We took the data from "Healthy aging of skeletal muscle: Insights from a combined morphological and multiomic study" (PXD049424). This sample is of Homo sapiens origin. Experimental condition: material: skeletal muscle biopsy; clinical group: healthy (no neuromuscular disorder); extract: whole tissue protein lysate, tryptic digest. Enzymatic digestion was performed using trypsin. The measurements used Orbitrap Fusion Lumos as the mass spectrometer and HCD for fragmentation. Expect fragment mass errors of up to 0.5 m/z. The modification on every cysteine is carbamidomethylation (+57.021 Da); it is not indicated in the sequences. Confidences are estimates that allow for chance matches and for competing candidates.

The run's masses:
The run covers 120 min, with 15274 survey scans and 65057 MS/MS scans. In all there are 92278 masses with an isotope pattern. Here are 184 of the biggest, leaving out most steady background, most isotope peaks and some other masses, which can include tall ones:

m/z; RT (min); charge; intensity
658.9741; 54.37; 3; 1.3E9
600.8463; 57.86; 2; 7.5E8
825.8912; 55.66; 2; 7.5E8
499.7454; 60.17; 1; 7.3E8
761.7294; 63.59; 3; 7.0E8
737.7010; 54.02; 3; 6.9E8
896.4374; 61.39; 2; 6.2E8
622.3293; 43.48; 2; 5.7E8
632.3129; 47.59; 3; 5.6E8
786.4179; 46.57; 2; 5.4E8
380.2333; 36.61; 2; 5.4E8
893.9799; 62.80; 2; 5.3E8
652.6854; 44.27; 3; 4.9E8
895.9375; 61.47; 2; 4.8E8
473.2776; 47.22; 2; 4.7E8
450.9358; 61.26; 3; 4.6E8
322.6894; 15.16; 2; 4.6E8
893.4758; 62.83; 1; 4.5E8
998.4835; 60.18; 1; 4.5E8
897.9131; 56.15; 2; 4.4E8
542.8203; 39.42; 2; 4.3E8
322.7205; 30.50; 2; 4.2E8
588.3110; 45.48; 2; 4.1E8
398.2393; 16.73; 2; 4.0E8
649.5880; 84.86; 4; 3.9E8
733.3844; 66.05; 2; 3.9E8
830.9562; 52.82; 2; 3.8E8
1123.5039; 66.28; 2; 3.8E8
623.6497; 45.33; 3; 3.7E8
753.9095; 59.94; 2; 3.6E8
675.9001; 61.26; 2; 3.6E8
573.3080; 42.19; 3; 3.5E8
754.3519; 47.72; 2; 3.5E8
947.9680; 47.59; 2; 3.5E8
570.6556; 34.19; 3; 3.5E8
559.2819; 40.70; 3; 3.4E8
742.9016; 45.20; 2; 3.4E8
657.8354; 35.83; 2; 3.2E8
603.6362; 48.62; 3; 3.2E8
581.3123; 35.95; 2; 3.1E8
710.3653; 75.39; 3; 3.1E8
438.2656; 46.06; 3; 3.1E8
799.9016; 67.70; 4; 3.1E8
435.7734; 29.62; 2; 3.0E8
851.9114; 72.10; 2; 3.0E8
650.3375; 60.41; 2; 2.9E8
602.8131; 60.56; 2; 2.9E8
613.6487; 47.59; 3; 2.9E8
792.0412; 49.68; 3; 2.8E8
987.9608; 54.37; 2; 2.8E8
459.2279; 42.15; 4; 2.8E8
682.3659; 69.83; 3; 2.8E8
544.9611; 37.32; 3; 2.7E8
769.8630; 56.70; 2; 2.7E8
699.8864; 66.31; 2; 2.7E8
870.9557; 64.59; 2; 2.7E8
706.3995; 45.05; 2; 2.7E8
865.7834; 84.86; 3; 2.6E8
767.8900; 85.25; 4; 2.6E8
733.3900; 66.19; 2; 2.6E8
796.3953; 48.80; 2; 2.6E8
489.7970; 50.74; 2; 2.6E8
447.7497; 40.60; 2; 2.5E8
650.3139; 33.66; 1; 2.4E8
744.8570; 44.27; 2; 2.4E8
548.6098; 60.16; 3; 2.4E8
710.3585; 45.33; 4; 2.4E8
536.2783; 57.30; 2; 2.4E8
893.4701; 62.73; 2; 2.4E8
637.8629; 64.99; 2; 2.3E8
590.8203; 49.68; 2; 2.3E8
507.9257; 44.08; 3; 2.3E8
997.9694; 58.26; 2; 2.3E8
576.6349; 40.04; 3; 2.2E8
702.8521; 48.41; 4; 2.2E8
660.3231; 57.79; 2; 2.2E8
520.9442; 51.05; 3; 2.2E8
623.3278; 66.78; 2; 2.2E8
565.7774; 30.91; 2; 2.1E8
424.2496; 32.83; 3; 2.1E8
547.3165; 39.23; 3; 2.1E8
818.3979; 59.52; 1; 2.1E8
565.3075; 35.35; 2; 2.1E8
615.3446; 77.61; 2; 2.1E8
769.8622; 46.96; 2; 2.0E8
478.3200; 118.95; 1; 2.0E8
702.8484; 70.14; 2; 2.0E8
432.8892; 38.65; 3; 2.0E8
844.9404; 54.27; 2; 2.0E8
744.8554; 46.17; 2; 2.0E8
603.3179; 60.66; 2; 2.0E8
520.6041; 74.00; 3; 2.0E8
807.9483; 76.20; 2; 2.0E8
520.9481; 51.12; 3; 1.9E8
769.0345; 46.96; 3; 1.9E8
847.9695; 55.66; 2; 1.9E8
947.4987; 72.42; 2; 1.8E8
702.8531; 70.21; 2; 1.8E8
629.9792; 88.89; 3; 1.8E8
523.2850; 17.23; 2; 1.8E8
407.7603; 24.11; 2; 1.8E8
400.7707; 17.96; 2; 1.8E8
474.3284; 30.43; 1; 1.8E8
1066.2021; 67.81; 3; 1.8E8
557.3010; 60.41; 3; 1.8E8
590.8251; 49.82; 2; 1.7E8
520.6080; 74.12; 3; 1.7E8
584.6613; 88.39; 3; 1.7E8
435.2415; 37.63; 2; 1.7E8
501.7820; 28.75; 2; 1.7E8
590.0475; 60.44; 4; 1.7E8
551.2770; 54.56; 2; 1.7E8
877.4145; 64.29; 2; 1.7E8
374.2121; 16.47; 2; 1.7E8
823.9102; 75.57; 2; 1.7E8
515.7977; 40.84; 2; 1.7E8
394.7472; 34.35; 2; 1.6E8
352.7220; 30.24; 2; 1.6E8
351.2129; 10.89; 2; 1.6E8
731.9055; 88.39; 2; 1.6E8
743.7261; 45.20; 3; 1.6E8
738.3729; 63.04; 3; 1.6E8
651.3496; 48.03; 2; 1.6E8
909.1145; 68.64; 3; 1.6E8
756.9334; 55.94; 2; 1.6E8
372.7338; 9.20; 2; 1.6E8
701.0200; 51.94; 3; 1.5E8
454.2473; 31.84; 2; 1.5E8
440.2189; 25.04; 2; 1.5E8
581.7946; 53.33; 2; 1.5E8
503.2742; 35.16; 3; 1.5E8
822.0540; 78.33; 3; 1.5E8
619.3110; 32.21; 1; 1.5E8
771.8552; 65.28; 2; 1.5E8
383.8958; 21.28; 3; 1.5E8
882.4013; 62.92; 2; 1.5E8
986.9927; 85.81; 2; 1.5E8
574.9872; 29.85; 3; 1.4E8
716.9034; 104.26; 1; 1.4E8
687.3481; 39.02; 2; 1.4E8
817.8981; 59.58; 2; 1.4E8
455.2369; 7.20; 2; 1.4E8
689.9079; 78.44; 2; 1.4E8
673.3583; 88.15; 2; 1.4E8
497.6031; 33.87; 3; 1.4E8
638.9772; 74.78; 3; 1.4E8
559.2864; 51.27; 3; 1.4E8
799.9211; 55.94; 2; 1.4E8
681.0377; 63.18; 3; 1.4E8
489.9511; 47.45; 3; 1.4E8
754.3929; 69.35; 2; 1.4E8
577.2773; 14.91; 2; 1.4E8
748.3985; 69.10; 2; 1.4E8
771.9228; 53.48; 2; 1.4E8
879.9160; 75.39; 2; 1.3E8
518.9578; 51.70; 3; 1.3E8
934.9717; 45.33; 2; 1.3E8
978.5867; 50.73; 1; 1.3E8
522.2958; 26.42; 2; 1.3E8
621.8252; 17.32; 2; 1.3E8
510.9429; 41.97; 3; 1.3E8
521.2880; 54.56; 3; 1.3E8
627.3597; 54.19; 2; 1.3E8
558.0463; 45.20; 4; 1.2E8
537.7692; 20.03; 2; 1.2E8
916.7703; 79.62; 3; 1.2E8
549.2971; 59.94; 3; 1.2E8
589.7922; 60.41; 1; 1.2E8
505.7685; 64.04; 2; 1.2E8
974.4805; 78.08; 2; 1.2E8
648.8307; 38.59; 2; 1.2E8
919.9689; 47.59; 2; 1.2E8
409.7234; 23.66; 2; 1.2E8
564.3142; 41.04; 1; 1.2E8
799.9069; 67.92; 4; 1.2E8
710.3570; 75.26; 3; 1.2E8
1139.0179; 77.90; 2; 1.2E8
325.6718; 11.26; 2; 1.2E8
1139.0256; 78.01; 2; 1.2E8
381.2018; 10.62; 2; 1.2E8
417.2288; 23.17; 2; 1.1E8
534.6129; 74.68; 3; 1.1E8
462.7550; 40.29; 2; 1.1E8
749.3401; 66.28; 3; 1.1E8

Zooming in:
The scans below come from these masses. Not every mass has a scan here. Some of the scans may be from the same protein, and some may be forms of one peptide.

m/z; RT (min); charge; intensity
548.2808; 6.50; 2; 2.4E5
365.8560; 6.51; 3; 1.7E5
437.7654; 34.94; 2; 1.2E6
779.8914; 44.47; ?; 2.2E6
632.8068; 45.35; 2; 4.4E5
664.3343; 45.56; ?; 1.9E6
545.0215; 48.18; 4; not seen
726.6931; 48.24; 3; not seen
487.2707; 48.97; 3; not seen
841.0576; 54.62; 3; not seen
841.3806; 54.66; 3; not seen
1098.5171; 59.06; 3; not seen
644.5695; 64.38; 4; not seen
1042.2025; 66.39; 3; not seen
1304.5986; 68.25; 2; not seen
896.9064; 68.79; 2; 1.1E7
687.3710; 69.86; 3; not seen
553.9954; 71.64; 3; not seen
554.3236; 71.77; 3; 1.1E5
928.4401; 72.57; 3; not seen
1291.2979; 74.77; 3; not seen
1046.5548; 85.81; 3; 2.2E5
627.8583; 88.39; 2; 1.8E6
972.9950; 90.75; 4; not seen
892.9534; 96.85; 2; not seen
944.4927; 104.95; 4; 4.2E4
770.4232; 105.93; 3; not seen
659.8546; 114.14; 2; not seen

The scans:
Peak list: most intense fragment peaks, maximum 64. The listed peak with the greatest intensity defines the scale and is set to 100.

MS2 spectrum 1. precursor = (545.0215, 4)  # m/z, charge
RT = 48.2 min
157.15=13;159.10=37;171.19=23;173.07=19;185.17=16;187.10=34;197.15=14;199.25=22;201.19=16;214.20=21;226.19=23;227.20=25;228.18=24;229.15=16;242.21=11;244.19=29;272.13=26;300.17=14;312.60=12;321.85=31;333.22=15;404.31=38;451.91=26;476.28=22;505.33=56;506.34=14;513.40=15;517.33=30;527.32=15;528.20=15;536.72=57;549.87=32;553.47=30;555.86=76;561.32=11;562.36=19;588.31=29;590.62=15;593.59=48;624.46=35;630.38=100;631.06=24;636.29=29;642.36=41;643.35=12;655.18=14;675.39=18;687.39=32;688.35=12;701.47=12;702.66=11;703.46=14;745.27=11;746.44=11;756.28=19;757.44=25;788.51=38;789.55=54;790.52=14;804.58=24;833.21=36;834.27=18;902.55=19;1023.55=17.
Fragment annotation: 157.15 (y1-H2O), 173.07 (b2), 244.19 (a3), 272.13 (b3), 321.85 (y6(2+)), 333.22 (y3), 404.31 (y4), 451.91 (y8(2+)), 505.33 (y5), 506.34 (y5 iso1), 513.40 (b5), 536.72 (y14(3+)), 555.86 (y15(3+)), 593.59 (y16(3+)), 636.29 (y17(3+)), 642.36 (y6), 643.35 (y6 iso1), 655.18 (y11(2+)), 756.28 (y13(2+)), 804.58 (y14(2+)), 833.21 (y15(2+)), 902.55 (y8)
Proposed peptides:
  DGVQLGPSDKYDFLHTAGTR	99%
From: Obscurin (OBSCN, Q5VST9)

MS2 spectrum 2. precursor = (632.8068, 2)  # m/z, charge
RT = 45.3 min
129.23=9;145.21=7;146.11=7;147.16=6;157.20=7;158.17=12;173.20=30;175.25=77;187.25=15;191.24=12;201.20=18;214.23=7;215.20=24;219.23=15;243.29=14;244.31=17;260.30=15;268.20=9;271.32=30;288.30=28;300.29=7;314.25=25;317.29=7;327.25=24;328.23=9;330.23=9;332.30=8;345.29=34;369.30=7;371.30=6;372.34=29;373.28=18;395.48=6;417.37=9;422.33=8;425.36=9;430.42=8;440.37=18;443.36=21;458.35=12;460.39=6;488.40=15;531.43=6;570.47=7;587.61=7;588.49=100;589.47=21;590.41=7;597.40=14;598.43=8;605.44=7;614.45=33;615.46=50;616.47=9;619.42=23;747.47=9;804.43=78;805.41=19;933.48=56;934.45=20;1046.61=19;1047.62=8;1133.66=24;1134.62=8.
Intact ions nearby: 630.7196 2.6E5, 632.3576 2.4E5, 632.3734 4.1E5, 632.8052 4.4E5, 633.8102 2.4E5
Fragment annotation: 157.20 (y1-H2O), 158.17 (y1-NH3), 175.25 (y1), 191.24 (a2), 201.20 (b2-H2O), 219.23 (b2), 271.32 (y2-NH3), 288.30 (y2), 314.25 (b3-H2O), 332.30 (b3), 417.37 (y3), 443.36 (b4-H2O), 488.40 (y4), 619.42 (y5), 747.47 (y6), 804.43 (y7), 805.41 (y7 iso1), 933.48 (y8), 934.45 (y8 iso1), 1046.61 (y9), 1047.62 (y9 iso1), 1133.66 (y10), 1134.62 (y10 iso1)
Proposed peptides:
  MSLEGQMAELR	99%
From: Obscurin (OBSCN, Q5VST9)

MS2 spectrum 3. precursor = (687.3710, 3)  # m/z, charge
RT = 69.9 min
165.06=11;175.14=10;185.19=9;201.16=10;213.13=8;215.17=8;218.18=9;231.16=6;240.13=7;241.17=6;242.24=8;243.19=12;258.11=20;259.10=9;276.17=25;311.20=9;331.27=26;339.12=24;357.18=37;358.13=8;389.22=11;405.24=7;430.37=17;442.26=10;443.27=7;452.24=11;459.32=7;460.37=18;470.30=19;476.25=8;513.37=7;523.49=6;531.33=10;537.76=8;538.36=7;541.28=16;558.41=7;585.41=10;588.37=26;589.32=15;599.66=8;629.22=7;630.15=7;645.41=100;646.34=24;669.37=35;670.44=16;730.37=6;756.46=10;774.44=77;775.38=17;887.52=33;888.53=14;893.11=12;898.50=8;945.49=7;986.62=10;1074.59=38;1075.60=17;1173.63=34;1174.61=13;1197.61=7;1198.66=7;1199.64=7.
Fragment annotation: 175.14 (y1), 258.11 (b2-H2O), 276.17 (b2), 389.22 (y3), 405.24 (b3), 442.26 (y4-H2O), 459.32 (b4-NH3), 460.37 (y4), 476.25 (b4), 513.37 (y5-H2O), 531.33 (y5), 537.76 (b9(2+)), 558.41 (y11(2+)), 588.37 (y6), 645.41 (y7), 646.34 (y7 iso1), 756.46 (y8-H2O or b14-H2O(2+)), 774.44 (y8), 775.38 (y8 iso1), 887.52 (y9), 888.53 (y9 iso1), 893.11 (y17(2+)), 945.49 (b8), 986.62 (y10), 1074.59 (b9), 1075.60 (b9 iso1), 1173.63 (b10), 1174.61 (b10 iso1)
Proposed peptides:
  FQEALKDLEVLEGGAATLR	99%
From: Obscurin (OBSCN, Q5VST9)

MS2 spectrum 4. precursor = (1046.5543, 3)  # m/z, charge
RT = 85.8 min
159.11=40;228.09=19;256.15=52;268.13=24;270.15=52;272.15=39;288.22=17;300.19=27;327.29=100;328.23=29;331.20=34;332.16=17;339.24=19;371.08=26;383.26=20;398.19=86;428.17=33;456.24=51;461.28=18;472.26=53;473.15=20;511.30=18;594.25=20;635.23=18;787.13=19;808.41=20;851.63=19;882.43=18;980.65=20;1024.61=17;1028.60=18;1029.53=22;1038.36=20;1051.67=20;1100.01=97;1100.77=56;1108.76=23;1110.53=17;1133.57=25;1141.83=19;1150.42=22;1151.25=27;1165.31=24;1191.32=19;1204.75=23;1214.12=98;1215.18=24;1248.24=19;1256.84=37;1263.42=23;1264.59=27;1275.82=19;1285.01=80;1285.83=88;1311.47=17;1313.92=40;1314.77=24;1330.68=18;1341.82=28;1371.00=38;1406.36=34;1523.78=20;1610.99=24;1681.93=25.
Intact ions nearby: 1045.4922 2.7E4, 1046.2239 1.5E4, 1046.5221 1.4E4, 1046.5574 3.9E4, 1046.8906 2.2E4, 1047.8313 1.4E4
Fragment annotation: 159.11 (W immonium), 270.15 (b3), 331.20 (y3), 428.17 (y4-H2O or a4), 456.24 (b4), 808.41 (b16(2+)), 851.63 (b17(2+)), 1051.67 (y20(2+)), 1100.01 (y21(2+)), 1108.76 (y10), 1141.83 (y22-H2O(2+)), 1150.42 (y22(2+)), 1256.84 (y24(2+)), 1285.01 (y25(2+)), 1341.82 (y26(2+)), 1523.78 (y14), 1610.99 (y15), 1681.93 (y16)
Proposed peptides:
  GVLWIGPDTPGYTVASSAQQ[Deamidated]HSLVLLDVGR	45%
  GVLWIGPDTPGYTVASSAQ[Deamidated]QHSLVLLDVGR	40%
From: Obscurin (OBSCN, Q5VST9)

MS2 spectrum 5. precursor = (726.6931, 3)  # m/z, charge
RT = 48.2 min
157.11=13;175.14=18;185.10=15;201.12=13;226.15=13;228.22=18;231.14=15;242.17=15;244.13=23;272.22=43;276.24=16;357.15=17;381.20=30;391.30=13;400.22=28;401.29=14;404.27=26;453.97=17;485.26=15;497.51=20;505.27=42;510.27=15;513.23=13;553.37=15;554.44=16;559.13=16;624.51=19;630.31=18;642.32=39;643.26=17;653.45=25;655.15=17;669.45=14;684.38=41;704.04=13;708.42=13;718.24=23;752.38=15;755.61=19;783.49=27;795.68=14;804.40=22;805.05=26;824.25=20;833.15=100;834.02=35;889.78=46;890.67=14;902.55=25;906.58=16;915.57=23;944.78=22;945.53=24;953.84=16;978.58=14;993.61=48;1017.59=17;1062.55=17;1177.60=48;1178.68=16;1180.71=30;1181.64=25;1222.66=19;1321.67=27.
Fragment annotation: 157.11 (y1-H2O), 175.14 (y1), 244.13 (a3), 272.22 (b3), 276.24 (y2), 400.22 (b4), 404.27 (y4), 485.26 (a5), 505.27 (y5), 513.23 (b5), 642.32 (y6), 643.26 (y6 iso1), 655.15 (y11(2+)), 804.40 (y14(2+)), 833.15 (y15(2+)), 889.78 (y16(2+)), 902.55 (y8), 953.84 (y17(2+)), 1017.59 (y9), 1180.71 (y10), 1181.64 (y10 iso1)
Proposed peptides:
  DGVQLGPSDKYDFLHTAGTR isolated at M+1	90%
From: Obscurin (OBSCN, Q5VST9)

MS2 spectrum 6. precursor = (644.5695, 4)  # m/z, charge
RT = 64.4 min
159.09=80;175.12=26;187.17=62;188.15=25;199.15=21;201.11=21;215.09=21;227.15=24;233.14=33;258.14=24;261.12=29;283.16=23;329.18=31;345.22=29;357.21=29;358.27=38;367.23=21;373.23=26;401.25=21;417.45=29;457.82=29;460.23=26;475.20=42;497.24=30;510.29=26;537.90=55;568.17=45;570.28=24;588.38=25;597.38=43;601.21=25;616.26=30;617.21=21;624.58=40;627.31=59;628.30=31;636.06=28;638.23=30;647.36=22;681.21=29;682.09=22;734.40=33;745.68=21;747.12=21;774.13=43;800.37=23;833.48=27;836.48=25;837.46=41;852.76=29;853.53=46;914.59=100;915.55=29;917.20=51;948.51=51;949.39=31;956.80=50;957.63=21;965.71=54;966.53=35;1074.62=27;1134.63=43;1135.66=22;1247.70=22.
Fragment annotation: 159.09 (W immonium), 175.12 (y1), 187.17 (y3(2+)), 233.14 (a2), 261.12 (b2), 373.23 (y3), 417.45 (y7(2+)), 460.23 (b5), 510.29 (y4), 597.38 (y5), 624.58 (y10(2+)), 681.21 (y11(2+)), 734.40 (y6), 745.68 (y12(2+)), 774.13 (y13(2+)), 800.37 (b8), 833.48 (y7), 917.20 (y17(2+)), 948.51 (y8), 949.39 (y8 iso1), 965.71 (y18(2+)), 1134.63 (y9), 1135.66 (y9 iso1), 1247.70 (y10)
Proposed peptides:
  MEGAAWPGAGTGELLWDVHSHVVR	99%
From: Obscurin (OBSCN, Q5VST9)

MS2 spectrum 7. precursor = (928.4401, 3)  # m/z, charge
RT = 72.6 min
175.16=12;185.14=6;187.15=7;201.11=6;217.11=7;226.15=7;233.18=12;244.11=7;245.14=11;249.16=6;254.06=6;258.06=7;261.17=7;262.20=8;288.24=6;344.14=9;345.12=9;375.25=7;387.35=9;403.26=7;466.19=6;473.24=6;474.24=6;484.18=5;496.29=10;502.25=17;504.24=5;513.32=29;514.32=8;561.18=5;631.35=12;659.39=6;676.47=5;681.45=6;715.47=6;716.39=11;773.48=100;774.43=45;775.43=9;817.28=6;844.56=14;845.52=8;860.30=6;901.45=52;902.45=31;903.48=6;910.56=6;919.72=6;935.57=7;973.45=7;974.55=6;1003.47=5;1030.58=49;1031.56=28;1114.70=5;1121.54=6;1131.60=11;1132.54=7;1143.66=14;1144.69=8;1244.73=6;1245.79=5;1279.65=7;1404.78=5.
Fragment annotation: 175.16 (y1), 288.24 (y2), 375.25 (a4), 387.35 (y6(2+)), 403.26 (b4), 496.29 (y4-NH3), 502.25 (b5), 513.32 (y4), 514.32 (y4 iso1), 631.35 (b6), 659.39 (y5-NH3), 676.47 (y5), 681.45 (b13-H2O(2+)), 773.48 (y6), 774.43 (y6 iso1), 817.28 (b8), 844.56 (y7), 845.52 (y7 iso1), 901.45 (y8), 902.45 (y8 iso1), 1003.47 (b10), 1030.58 (y9), 1031.56 (y9 iso1), 1131.60 (b11), 1143.66 (y10), 1144.69 (y10 iso1), 1244.73 (y11), 1245.79 (y11 iso1), 1404.78 (y12)
Proposed peptides:
  ASPFVEGEDAQFTCTIEGAPYPQIR	99%
From: Obscurin (OBSCN, Q5VST9)

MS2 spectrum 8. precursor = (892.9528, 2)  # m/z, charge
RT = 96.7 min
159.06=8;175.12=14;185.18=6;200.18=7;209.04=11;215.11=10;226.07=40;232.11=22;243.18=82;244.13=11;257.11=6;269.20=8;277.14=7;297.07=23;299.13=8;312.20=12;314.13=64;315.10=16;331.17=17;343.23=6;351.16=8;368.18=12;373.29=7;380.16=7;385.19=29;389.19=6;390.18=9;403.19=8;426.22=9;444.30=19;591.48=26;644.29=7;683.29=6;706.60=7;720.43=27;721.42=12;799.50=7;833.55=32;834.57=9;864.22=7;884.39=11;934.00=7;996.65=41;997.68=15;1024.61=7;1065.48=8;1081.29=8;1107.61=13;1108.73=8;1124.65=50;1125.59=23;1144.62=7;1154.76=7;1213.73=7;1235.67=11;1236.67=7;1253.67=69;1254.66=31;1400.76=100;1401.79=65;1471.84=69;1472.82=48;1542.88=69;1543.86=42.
Fragment annotation: 175.12 (y1), 215.11 (a2 or y2-NH3), 226.07 (b2-NH3), 232.11 (y2), 243.18 (b2), 297.07 (b3-NH3), 314.13 (b3), 331.17 (y3), 368.18 (b4-NH3), 385.19 (b4), 426.22 (y4-H2O), 444.30 (y4), 591.48 (y5), 644.29 (b6-NH3), 720.43 (y6), 721.42 (y6 iso1), 833.55 (y7), 834.57 (y7 iso1), 996.65 (y8), 997.68 (y8 iso1), 1065.48 (b9), 1107.61 (y9-NH3), 1108.73 (y9-NH3 iso1), 1124.65 (y9), 1125.59 (y9 iso1), 1235.67 (y10-H2O), 1253.67 (y10), 1254.66 (y10 iso1), 1400.76 (y11), 1401.79 (y11 iso1), 1471.84 (y12), 1472.82 (y12 iso1), 1542.88 (y13), 1543.86 (y13 iso1)
Proposed peptides:
  NQAAFEQYLEFLVGR	99%
From: Obscurin (OBSCN, Q5VST9)

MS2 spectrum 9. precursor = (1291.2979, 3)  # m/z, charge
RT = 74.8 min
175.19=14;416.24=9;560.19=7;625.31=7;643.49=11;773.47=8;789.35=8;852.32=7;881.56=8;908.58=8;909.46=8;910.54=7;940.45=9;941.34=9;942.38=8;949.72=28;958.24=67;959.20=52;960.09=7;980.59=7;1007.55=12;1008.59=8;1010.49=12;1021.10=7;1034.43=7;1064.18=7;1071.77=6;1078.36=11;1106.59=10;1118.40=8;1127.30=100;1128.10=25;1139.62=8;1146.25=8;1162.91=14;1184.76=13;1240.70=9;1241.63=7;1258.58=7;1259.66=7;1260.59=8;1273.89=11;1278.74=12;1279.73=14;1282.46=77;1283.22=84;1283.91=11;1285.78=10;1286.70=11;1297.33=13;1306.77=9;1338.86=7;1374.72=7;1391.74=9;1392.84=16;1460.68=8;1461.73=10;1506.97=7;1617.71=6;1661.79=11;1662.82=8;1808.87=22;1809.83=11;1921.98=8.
Fragment annotation: 175.19 (y1), 625.31 (y5), 852.32 (b7), 908.58 (y8), 1007.55 (y9), 1008.59 (y9 iso1), 1021.10 (b27(3+)), 1106.59 (y10), 1127.30 (y21(2+)), 1184.76 (y22(2+)), 1259.66 (b10), 1260.59 (y12-H2O), 1278.74 (y12), 1297.33 (b22(2+)), 1306.77 (y24(2+)), 1338.86 (b23-H2O(2+)), 1391.74 (y13), 1617.71 (y15)
Proposed peptides:
  LLEEDDHYMIN[Deamidated]EDQQGGHQLIITAVVPADMGVYR isolated at M+1	40%
  LLEEDDHYMINEDQQGGHQLIITAVVPADMGVYR isolated at M+2	30%
  LLEEDDHYMINEDQQGGHQ[Deamidated]LIITAVVPADMGVYR isolated at M+1	10%
  LLEEDDHYMINEDQ[Deamidated]QGGHQLIITAVVPADMGVYR isolated at M+1	5%
From: Obscurin (OBSCN, Q5VST9)

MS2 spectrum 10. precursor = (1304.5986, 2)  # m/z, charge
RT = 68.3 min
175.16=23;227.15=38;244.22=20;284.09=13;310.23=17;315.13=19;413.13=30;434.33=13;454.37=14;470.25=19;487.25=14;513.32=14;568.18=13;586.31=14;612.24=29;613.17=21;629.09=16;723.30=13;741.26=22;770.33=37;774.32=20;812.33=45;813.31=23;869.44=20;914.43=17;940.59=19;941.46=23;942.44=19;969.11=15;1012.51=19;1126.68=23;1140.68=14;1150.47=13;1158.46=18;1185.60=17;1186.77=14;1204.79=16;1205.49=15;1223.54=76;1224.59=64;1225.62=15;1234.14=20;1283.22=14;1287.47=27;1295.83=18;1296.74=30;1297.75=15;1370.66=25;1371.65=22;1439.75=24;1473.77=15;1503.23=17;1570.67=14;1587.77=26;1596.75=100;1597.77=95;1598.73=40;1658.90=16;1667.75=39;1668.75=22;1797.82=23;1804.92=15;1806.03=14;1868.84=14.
Fragment annotation: 310.23 (y2), 723.30 (b7-H2O), 741.26 (b7), 770.33 (y6), 812.33 (b8), 813.31 (b8 iso1), 869.44 (y7), 940.59 (y8), 941.46 (b9), 1012.51 (b10), 1126.68 (y10), 1204.79 (y22(2+)), 1205.49 (y11-H2O), 1223.54 (y11), 1224.59 (y11 iso1), 1295.83 (p-H2O(2+)), 1370.66 (y12), 1371.65 (y12 iso1), 1596.75 (y14), 1597.77 (y14 iso1), 1667.75 (y15)
Proposed peptides:
  LSPEWGAAEAPEFPGEAVSEDEYK	90%
From: Obscurin (OBSCN, Q5VST9)

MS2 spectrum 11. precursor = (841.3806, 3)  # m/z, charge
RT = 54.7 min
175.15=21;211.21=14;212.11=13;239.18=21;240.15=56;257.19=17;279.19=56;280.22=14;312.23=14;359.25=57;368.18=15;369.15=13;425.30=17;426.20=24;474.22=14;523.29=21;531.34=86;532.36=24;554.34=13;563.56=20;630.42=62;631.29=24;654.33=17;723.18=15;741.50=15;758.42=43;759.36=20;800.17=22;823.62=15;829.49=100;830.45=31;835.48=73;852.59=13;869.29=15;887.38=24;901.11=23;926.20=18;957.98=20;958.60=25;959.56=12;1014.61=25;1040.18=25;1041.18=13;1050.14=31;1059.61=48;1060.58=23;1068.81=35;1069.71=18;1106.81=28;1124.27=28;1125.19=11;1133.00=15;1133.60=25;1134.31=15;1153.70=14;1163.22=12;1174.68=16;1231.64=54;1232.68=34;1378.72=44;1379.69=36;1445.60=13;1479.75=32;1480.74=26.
Fragment annotation: 175.15 (y1), 239.18 (b2-H2O), 240.15 (b2-NH3), 257.19 (b2), 359.25 (y3), 368.18 (b3-H2O), 425.30 (b4-H2O), 426.20 (b4-NH3), 474.22 (y4), 523.29 (b5-NH3), 531.34 (y5), 532.36 (y5 iso1), 630.42 (y6), 631.29 (y6 iso1), 654.33 (b6-NH3), 741.50 (y7-NH3), 758.42 (y7), 759.36 (y7 iso1), 829.49 (y8), 830.45 (y8 iso1), 835.48 (p-H2O(3+)), 852.59 (y16(2+)), 887.38 (b8-H2O), 926.20 (y17(2+)), 958.60 (y9), 959.56 (y9 iso1), 1040.18 (y19(2+)), 1059.61 (y10), 1060.58 (y10 iso1), 1068.81 (y20(2+)), 1124.27 (y21-H2O(2+)), 1133.00 (y21(2+)), 1174.68 (y11), 1231.64 (y12), 1232.68 (y12 iso1), 1378.72 (y13), 1379.69 (y13 iso1), 1445.60 (b13-NH3), 1479.75 (y14), 1480.74 (y14 iso1)
Proposed peptides:
  QQEGPMFSHTFGDTEAQVGDALR isolated at M+1	80%
From: Obscurin (OBSCN, Q5VST9), if the peptide is right

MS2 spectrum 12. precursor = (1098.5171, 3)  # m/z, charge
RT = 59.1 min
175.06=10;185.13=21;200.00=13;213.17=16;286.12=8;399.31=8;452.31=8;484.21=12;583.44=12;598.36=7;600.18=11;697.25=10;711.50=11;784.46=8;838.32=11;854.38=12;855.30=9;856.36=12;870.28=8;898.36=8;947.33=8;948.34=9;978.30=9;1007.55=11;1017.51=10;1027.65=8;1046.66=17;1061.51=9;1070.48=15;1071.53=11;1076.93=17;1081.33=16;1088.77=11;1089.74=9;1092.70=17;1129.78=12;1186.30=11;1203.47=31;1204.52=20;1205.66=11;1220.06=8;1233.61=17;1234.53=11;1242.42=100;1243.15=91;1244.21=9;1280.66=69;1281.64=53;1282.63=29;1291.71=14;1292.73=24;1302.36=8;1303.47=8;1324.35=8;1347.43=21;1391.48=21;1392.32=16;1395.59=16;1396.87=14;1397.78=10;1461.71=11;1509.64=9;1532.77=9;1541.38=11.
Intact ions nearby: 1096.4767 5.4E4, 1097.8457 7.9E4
Fragment annotation: 175.06 (y1), 185.13 (a2), 213.17 (b2), 399.31 (b4), 583.44 (b6), 711.50 (b7), 870.28 (y6), 1017.51 (b10-H2O), 1027.65 (y26(3+)), 1046.66 (b19-H2O(2+)), 1070.48 (y8), 1071.53 (y8 iso1), 1092.70 (b11), 1129.78 (y18(2+)), 1203.47 (b22-H2O(2+) or b22-NH3(2+)), 1242.42 (y20(2+)), 1280.66 (y10), 1281.64 (y10 iso1), 1291.71 (y21(2+)), 1391.48 (y23(2+)), 1395.59 (y11)
Proposed peptides:
  LVEGLAQVPQGHCEEHLDPLSIYCEQDR isolated at M+1	55%
  LVEGLAQVPQ[Deamidated]GHCEEHLDPLSIYCEQDR	15%
From: Tripartite motif-containing protein 72 (TRIM72, Q6ZMU5), if the peptide is right

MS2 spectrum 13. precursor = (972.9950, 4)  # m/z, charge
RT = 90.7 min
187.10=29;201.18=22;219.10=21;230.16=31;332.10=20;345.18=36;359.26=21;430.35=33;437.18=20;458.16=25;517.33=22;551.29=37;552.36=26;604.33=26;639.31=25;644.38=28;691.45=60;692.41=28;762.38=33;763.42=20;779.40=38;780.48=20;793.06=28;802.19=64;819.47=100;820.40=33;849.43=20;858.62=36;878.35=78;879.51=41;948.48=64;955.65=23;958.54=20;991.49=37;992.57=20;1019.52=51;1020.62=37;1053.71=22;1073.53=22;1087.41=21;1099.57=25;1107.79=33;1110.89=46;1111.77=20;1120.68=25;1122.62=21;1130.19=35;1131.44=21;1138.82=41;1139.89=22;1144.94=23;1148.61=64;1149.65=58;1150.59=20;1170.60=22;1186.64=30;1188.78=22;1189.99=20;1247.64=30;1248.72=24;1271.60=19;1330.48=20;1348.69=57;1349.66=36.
Fragment annotation: 219.10 (b2), 332.10 (b3), 359.26 (y3), 430.35 (y4), 517.33 (y5), 604.33 (y6), 644.38 (b13(2+)), 691.45 (y7 or b7), 762.38 (y8 or b8), 802.19 (b16(2+)), 819.47 (y9), 820.40 (y9 iso1), 849.43 (b9), 858.62 (b17(2+)), 948.48 (y10), 955.65 (b19-H2O(2+)), 958.54 (a10), 1019.52 (y11), 1020.62 (y11 iso1), 1073.53 (b11), 1087.41 (y22(2+)), 1148.61 (y12), 1149.65 (y12 iso1), 1186.64 (b12), 1247.64 (y13), 1248.72 (y13 iso1), 1271.60 (b25(2+)), 1348.69 (y14), 1349.66 (y14 iso1)
Proposed peptides:
  FAISQSGASHSLTISDLVLEDAGQITVEAEGASSSAALR	99%
From: Obscurin (OBSCN, Q5VST9)

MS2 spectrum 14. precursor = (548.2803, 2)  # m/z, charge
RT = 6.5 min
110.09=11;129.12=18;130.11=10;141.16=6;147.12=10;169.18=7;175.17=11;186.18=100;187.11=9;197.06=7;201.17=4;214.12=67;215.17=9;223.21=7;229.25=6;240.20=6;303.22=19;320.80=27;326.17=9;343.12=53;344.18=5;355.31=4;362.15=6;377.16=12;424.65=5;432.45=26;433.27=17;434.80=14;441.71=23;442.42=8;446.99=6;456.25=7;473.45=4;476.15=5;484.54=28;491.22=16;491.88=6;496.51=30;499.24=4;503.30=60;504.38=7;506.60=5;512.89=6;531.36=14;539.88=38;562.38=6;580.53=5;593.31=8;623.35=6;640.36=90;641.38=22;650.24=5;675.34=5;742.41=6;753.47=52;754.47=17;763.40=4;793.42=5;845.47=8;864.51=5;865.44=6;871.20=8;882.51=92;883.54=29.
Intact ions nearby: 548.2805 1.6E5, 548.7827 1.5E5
Fragment annotation: 110.09 (H immonium), 175.17 (y1), 186.18 (a2), 197.06 (b2-NH3), 214.12 (b2), 229.25 (y2-NH3), 303.22 (y3), 320.80 (y6(2+)), 326.17 (b3-NH3), 343.12 (b3), 377.16 (y7(2+)), 441.71 (y8(2+)), 456.25 (b4), 491.22 (y9(2+)), 503.30 (y5), 504.38 (y5 iso1), 593.31 (b5), 623.35 (y6-NH3), 640.36 (y6), 641.38 (y6 iso1), 753.47 (y7), 754.47 (y7 iso1), 793.42 (b7), 864.51 (y8-H2O), 865.44 (y8-NH3), 882.51 (y8), 883.54 (y8 iso1)
Proposed peptides:
  NVEIHAEGAR	99%
From: Obscurin (OBSCN, Q5VST9)

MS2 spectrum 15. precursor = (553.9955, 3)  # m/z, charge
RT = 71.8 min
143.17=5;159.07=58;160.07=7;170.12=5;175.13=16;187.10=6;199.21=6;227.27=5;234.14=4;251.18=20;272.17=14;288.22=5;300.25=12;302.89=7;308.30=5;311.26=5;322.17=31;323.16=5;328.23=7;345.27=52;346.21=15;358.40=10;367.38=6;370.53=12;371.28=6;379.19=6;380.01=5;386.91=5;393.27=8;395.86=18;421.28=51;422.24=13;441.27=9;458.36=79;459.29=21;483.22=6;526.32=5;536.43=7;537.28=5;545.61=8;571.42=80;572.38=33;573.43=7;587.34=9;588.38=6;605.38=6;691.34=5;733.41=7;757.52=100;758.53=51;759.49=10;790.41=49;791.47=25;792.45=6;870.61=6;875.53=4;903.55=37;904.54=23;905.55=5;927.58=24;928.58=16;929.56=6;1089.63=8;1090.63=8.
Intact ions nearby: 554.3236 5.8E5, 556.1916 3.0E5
Fragment annotation: 159.07 (W immonium), 175.13 (y1), 251.18 (b2), 288.22 (y2), 322.17 (b3), 328.23 (y3-NH3), 345.27 (y3), 358.40 (b7-H2O(2+)), 367.38 (b7(2+)), 393.27 (a4), 395.86 (b8(2+)), 421.28 (b4), 422.24 (b4 iso1), 441.27 (y4-NH3), 458.36 (y4), 459.29 (y4 iso1), 571.42 (y5), 572.38 (y5 iso1), 587.34 (b6-H2O), 605.38 (b6), 733.41 (b7), 757.52 (y6), 758.53 (y6 iso1), 790.41 (b8), 791.47 (b8 iso1), 870.61 (y7), 903.55 (b9), 904.54 (b9 iso1), 927.58 (y8), 928.58 (y8 iso1), 1089.63 (b10)
Proposed peptides:
  LHAVPSQGLWLLGLR	99%
From: Tripartite motif-containing protein 72 (TRIM72, Q6ZMU5)

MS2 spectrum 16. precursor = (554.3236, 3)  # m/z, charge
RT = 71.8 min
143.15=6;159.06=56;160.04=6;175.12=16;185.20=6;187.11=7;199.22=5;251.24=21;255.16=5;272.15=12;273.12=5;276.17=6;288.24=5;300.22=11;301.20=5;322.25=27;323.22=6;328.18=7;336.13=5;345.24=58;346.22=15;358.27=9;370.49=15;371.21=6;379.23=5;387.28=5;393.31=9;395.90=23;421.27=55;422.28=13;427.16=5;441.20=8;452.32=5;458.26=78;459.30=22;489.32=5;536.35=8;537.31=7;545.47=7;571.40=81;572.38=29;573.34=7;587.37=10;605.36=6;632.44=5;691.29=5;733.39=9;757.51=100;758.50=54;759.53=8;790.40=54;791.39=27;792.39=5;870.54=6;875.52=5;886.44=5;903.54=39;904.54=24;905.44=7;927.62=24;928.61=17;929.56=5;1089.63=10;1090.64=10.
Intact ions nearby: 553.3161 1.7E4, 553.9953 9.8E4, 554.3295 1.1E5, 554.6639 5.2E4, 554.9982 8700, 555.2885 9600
Compared with scan 15, this peptide measures about 0.98 Da heavier. The peaks in common include that scan's y1, y2, y3, y4, y5, y6, y7 and y8.
Fragment annotation: 159.06 (W immonium), 175.12 (y1), 251.24 (b2), 288.24 (y2), 322.25 (b3), 328.18 (y3-NH3), 345.24 (y3), 379.23 (y6(2+)), 387.28 (b8-H2O(2+)), 393.31 (a4), 421.27 (b4), 422.28 (b4 iso1), 458.26 (y4), 459.30 (y4 iso1), 571.40 (y5), 587.37 (b6-H2O), 605.36 (b6), 757.51 (y6), 758.50 (y6 iso1), 870.54 (y7), 927.62 (y8), 928.61 (y8 iso1), 1090.64 (b10)
Proposed peptides:
  LHAVPSQ[Deamidated]GLWLLGLR	60%
  LHAVPSQGLWLLGLR isolated at M+1	25%
From: Tripartite motif-containing protein 72 (TRIM72, Q6ZMU5)

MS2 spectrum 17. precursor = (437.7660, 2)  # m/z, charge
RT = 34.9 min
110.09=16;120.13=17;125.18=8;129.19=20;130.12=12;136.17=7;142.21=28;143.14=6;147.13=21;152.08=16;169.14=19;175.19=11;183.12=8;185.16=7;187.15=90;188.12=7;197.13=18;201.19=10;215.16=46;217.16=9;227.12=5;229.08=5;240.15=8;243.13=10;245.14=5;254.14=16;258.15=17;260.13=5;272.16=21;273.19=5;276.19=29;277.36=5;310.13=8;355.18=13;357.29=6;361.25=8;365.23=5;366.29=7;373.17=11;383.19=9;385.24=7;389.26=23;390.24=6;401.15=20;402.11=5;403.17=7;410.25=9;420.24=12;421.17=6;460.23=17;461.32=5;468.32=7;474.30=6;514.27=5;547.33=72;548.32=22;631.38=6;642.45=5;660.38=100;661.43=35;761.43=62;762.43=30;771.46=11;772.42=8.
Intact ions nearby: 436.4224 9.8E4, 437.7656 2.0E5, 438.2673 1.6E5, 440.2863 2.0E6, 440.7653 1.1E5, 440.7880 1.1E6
Fragment annotation: 129.19 (y1-H2O), 147.13 (y1), 187.15 (a2), 197.13 (b2-H2O), 215.16 (b2), 258.15 (y2-H2O), 276.19 (y2), 310.13 (b3-H2O), 389.26 (y3), 390.24 (y3 iso1), 460.23 (y4), 461.32 (y4 iso1), 468.32 (b5-H2O), 547.33 (y5), 548.32 (y5 iso1), 642.45 (y6-H2O), 660.38 (y6), 661.43 (y6 iso1), 761.43 (y7), 762.43 (y7 iso1)
Proposed peptides:
  LTISALEK	99%
From: Obscurin (OBSCN, Q5VST9)

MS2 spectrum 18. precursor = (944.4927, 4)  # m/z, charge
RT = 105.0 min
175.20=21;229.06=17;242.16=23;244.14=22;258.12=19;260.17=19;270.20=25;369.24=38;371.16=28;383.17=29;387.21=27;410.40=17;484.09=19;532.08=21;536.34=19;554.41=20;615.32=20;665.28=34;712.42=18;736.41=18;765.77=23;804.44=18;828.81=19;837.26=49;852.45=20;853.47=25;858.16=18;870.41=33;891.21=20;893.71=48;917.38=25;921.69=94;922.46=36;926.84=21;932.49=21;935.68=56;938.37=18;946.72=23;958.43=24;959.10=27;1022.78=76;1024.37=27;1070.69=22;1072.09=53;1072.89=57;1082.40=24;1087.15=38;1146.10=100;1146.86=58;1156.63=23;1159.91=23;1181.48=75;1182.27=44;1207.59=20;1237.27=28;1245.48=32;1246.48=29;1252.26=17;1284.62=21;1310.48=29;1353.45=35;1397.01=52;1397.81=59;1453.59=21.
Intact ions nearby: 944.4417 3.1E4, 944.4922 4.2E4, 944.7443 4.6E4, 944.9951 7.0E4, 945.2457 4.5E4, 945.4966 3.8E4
Fragment annotation: 175.20 (y1), 260.17 (a3), 270.20 (b3-H2O), 369.24 (b4-H2O), 387.21 (b4), 536.34 (y4-H2O), 554.41 (y4), 837.26 (y13(2+)), 852.45 (b8-H2O), 853.47 (b8-NH3), 870.41 (b8), 893.71 (y14(2+)), 932.49 (y7), 1022.78 (y16(2+)), 1070.69 (b10), 1072.09 (y17(2+)), 1156.63 (y9), 1181.48 (y19(2+)), 1237.27 (b22-H2O(2+)), 1245.48 (y20(2+)), 1284.62 (y10), 1310.48 (b23(2+)), 1353.45 (y22(2+)), 1397.01 (y23(2+)), 1397.81 (y11), 1453.59 (y24(2+))
Proposed peptides:
  LSSVIQELLSSEQAFVEELQFLQSHHLQHLER	99%
From: Obscurin (OBSCN, Q5VST9)

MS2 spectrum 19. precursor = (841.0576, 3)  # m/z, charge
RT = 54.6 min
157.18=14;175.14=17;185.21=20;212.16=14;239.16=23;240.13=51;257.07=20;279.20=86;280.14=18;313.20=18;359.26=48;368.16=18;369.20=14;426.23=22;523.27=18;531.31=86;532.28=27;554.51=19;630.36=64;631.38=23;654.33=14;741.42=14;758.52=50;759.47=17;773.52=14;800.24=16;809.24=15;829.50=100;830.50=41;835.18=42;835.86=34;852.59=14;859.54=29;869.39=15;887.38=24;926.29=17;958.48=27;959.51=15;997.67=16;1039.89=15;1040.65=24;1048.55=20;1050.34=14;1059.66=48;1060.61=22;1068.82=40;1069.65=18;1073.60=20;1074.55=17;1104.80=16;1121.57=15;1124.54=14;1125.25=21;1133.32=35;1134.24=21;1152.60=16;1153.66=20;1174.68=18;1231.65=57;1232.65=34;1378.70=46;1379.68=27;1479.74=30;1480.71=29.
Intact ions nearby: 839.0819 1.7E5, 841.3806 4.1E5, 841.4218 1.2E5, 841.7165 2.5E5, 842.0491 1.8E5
Fragment annotation: 157.18 (y1-H2O), 175.14 (y1), 239.16 (b2-H2O), 240.13 (b2-NH3), 257.07 (b2), 359.26 (y3), 368.16 (b3-H2O), 426.23 (b4-NH3), 523.27 (b5-NH3), 531.31 (y5), 532.28 (y5 iso1), 630.36 (y6), 631.38 (y6 iso1), 654.33 (b6-NH3), 741.42 (y7-NH3), 758.52 (y7), 759.47 (y7 iso1), 773.52 (b14-H2O(2+)), 809.24 (y15(2+)), 829.50 (y8), 830.50 (y8 iso1), 835.18 (p-H2O(3+)), 852.59 (y16(2+)), 887.38 (b8-H2O), 926.29 (y17(2+)), 958.48 (y9), 959.51 (y9 iso1), 1039.89 (y19(2+)), 1059.66 (y10), 1060.61 (y10 iso1), 1068.82 (y20(2+)), 1133.32 (y21(2+)), 1174.68 (y11), 1231.65 (y12), 1232.65 (y12 iso1), 1378.70 (y13), 1379.68 (y13 iso1), 1479.74 (y14), 1480.71 (y14 iso1)
Proposed peptides:
  QQEGPMFSHTFGDTEAQVGDALR	90%
From: Obscurin (OBSCN, Q5VST9)

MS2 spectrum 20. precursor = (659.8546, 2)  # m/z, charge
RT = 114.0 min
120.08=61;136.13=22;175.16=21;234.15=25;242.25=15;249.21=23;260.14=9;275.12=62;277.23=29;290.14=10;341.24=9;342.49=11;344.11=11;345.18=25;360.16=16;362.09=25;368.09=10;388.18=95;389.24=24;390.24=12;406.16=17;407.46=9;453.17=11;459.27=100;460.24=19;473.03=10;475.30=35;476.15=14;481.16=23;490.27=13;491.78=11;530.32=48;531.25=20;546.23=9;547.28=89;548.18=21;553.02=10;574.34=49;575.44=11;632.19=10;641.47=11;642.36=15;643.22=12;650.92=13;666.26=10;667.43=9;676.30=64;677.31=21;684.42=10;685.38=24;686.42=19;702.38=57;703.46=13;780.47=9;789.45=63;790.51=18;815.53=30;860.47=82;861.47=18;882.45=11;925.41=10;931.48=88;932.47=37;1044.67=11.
Fragment annotation: 120.08 (F immonium), 175.16 (y1), 275.12 (b2), 290.14 (y2), 360.16 (a3), 388.18 (b3), 389.24 (b3 iso1), 459.27 (b4), 460.24 (b4 iso1), 490.27 (y4), 530.32 (b5), 531.25 (b5 iso1), 547.28 (y5), 548.18 (y5 iso1), 650.92 (p-H2O(2+)), 676.30 (y6), 677.31 (y6 iso1), 789.45 (y7), 790.51 (y7 iso1), 860.47 (y8), 861.47 (y8 iso1), 931.48 (y9), 932.47 (y9 iso1), 1044.67 (y10)
Proposed peptides:
  [Formyl]-VFLAALEGSLDR	90%
From: Tripartite motif-containing protein 72 (TRIM72, Q6ZMU5)

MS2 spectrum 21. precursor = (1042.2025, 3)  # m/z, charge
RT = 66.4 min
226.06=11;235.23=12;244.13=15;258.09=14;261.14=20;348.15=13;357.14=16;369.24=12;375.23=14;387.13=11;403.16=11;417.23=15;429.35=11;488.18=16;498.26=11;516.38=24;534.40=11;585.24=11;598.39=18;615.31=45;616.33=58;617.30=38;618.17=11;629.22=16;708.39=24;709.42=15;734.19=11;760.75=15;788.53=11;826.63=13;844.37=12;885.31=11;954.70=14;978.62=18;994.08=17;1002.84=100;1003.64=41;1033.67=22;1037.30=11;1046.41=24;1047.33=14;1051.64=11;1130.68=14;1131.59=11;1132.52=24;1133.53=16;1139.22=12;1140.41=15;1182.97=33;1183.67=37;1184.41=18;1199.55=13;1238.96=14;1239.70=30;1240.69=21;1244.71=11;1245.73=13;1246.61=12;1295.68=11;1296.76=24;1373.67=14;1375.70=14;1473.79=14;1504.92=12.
Fragment annotation: 258.09 (y2-H2O), 261.14 (b2), 348.15 (b3), 375.23 (y3), 417.23 (b4-H2O), 488.18 (y4), 534.40 (b5), 708.39 (y6), 788.53 (y14(2+)), 826.63 (y22(3+)), 1002.84 (y18(2+)), 1033.67 (b9), 1046.41 (y19(2+)), 1139.22 (y20(2+)), 1182.97 (y21(2+)), 1199.55 (b11-H2O or b22-H2O(2+)), 1295.68 (y23(2+)), 1296.76 (b12-H2O)
Proposed peptides:
  MESSVILSWSPPPHGERPVTIDGYLVEK isolated at M+1	85%
From: Obscurin (OBSCN, Q5VST9)

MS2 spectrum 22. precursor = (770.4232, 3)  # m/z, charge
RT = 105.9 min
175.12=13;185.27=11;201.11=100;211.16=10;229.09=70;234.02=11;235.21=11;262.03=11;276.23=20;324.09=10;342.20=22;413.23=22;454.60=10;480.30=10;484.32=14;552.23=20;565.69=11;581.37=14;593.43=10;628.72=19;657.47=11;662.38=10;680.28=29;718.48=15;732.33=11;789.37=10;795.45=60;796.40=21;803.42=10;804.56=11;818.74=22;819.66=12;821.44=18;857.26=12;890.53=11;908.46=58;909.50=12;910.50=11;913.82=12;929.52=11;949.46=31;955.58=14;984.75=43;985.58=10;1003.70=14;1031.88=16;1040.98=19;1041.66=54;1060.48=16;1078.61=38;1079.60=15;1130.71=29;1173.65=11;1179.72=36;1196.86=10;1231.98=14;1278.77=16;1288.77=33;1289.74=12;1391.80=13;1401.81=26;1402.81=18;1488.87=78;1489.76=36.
Fragment annotation: 175.12 (y1), 201.11 (a2), 211.16 (b2-H2O), 229.09 (b2), 276.23 (y2), 342.20 (b3), 413.23 (b4), 484.32 (b5), 552.23 (y4), 581.37 (y10-H2O(2+)), 662.38 (y5-H2O), 680.28 (y5), 732.33 (y20(3+)), 795.45 (y6), 796.40 (y6 iso1), 803.42 (b8-H2O), 804.56 (y14-H2O(2+)), 821.44 (b8), 857.26 (y15(2+)), 890.53 (a9 or y7-H2O), 908.46 (y7), 909.50 (y7 iso1), 913.82 (y16(2+)), 949.46 (y17(2+)), 984.75 (y18(2+)), 1040.98 (y19(2+)), 1060.48 (y9-H2O), 1078.61 (y9), 1079.60 (y9 iso1), 1130.71 (b11), 1179.72 (y10), 1278.77 (y11), 1288.77 (b13), 1289.74 (b13 iso1), 1391.80 (y12), 1401.81 (b14), 1402.81 (b14 iso1), 1488.87 (y13), 1489.76 (y13 iso1)
Proposed peptides:
  DILAALSHPLVTGLLDQFETR	99%
From: Obscurin (OBSCN, Q5VST9)

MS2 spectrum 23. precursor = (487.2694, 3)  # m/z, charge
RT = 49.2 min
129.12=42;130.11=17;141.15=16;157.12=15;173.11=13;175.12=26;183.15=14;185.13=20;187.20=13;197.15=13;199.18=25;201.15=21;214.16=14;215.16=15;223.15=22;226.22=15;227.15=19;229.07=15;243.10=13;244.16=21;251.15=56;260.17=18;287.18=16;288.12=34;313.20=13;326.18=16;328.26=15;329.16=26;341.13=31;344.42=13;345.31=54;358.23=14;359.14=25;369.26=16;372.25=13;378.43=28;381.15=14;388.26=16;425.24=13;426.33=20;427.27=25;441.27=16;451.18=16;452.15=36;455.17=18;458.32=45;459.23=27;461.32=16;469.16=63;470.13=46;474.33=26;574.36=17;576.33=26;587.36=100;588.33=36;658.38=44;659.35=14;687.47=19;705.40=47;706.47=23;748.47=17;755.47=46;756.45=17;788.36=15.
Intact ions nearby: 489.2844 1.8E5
Fragment annotation: 157.12 (y1-H2O), 175.12 (y1), 223.15 (a2), 251.15 (b2), 288.12 (y2), 328.26 (y3-NH3), 345.31 (y3), 378.43 (y7(2+)), 441.27 (y4-NH3), 458.32 (y4), 461.32 (b4), 576.33 (b5), 587.36 (y5), 588.33 (y5 iso1), 658.38 (y6), 659.35 (y6 iso1), 705.40 (b6), 706.47 (b6 iso1), 755.47 (y7), 756.45 (y7 iso1)
Proposed peptides:
  HLPLDEPAELGLR	99%
From: Obscurin (OBSCN, Q5VST9)

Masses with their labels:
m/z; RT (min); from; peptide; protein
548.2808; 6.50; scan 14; NVEIHAEGAR; OBSCN
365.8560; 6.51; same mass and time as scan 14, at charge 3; NVEIHAEGAR; OBSCN
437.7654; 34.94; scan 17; LTISALEK; OBSCN
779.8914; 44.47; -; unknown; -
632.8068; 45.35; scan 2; MSLEGQMAELR; OBSCN
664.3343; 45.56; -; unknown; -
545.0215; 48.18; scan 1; DGVQLGPSDKYDFLHTAGTR; OBSCN
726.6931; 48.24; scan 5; DGVQLGPSDKYDFLHTAGTR isolated at M+1; OBSCN
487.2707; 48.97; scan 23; HLPLDEPAELGLR; OBSCN
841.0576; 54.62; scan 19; QQEGPMFSHTFGDTEAQVGDALR; OBSCN
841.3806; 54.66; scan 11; QQEGPMFSHTFGDTEAQVGDALR isolated at M+1 (uncertain); OBSCN, if the peptide is right
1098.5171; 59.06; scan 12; LVEGLAQVPQGHCEEHLDPLSIYCEQDR isolated at M+1 (uncertain); TRIM72, if the peptide is right
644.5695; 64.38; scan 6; MEGAAWPGAGTGELLWDVHSHVVR; OBSCN
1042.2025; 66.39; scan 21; MESSVILSWSPPPHGERPVTIDGYLVEK isolated at M+1; OBSCN
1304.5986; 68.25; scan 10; LSPEWGAAEAPEFPGEAVSEDEYK; OBSCN
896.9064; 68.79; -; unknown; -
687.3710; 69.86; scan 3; FQEALKDLEVLEGGAATLR; OBSCN
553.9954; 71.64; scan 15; LHAVPSQGLWLLGLR; TRIM72
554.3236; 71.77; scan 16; LHAVPSQ[Deamidated]GLWLLGLR (uncertain); TRIM72
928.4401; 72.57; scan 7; ASPFVEGEDAQFTCTIEGAPYPQIR; OBSCN
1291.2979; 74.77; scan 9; LLEEDDHYMIN[Deamidated]EDQQGGHQLIITAVVPADMGVYR isolated at M+1 (uncertain); OBSCN
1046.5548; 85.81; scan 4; GVLWIGPDTPGYTVASSAQQ[Deamidated]HSLVLLDVGR (site uncertain); OBSCN
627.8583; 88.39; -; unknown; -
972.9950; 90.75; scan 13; FAISQSGASHSLTISDLVLEDAGQITVEAEGASSSAALR; OBSCN
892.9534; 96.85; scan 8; NQAAFEQYLEFLVGR; OBSCN
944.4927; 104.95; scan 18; LSSVIQELLSSEQAFVEELQFLQSHHLQHLER; OBSCN
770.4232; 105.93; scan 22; DILAALSHPLVTGLLDQFETR; OBSCN
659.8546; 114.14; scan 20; [Formyl]-VFLAALEGSLDR; TRIM72

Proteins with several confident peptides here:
- Scans 1, 2, 3, 4, 5, 6, 7, 8, 9, 10, 13, 14, 17, 18, 19, 21, 22 and 23: 17 peptides of Obscurin (OBSCN, Q5VST9). These scans cover residues 525-552, 1944-1982, 2032-2041, 2516-2526, 2682-2701, 2972-2979, 3187-3205, 4894-4916, 5165-5198, 5412-5441, 5668-5691, 5694-5725, 5774-5788, 6116-6140, 6314-6337, 6514-6534 and 7403-7415 of its 7968 residues. Scan 11 may belong here too.
- Scans 15, 16 and 20: 2 peptides of Tripartite motif-containing protein 72 (TRIM72, Q6ZMU5). These scans cover residues 181-192 and 372-386 of its 477 residues. Scan 12 may belong here too.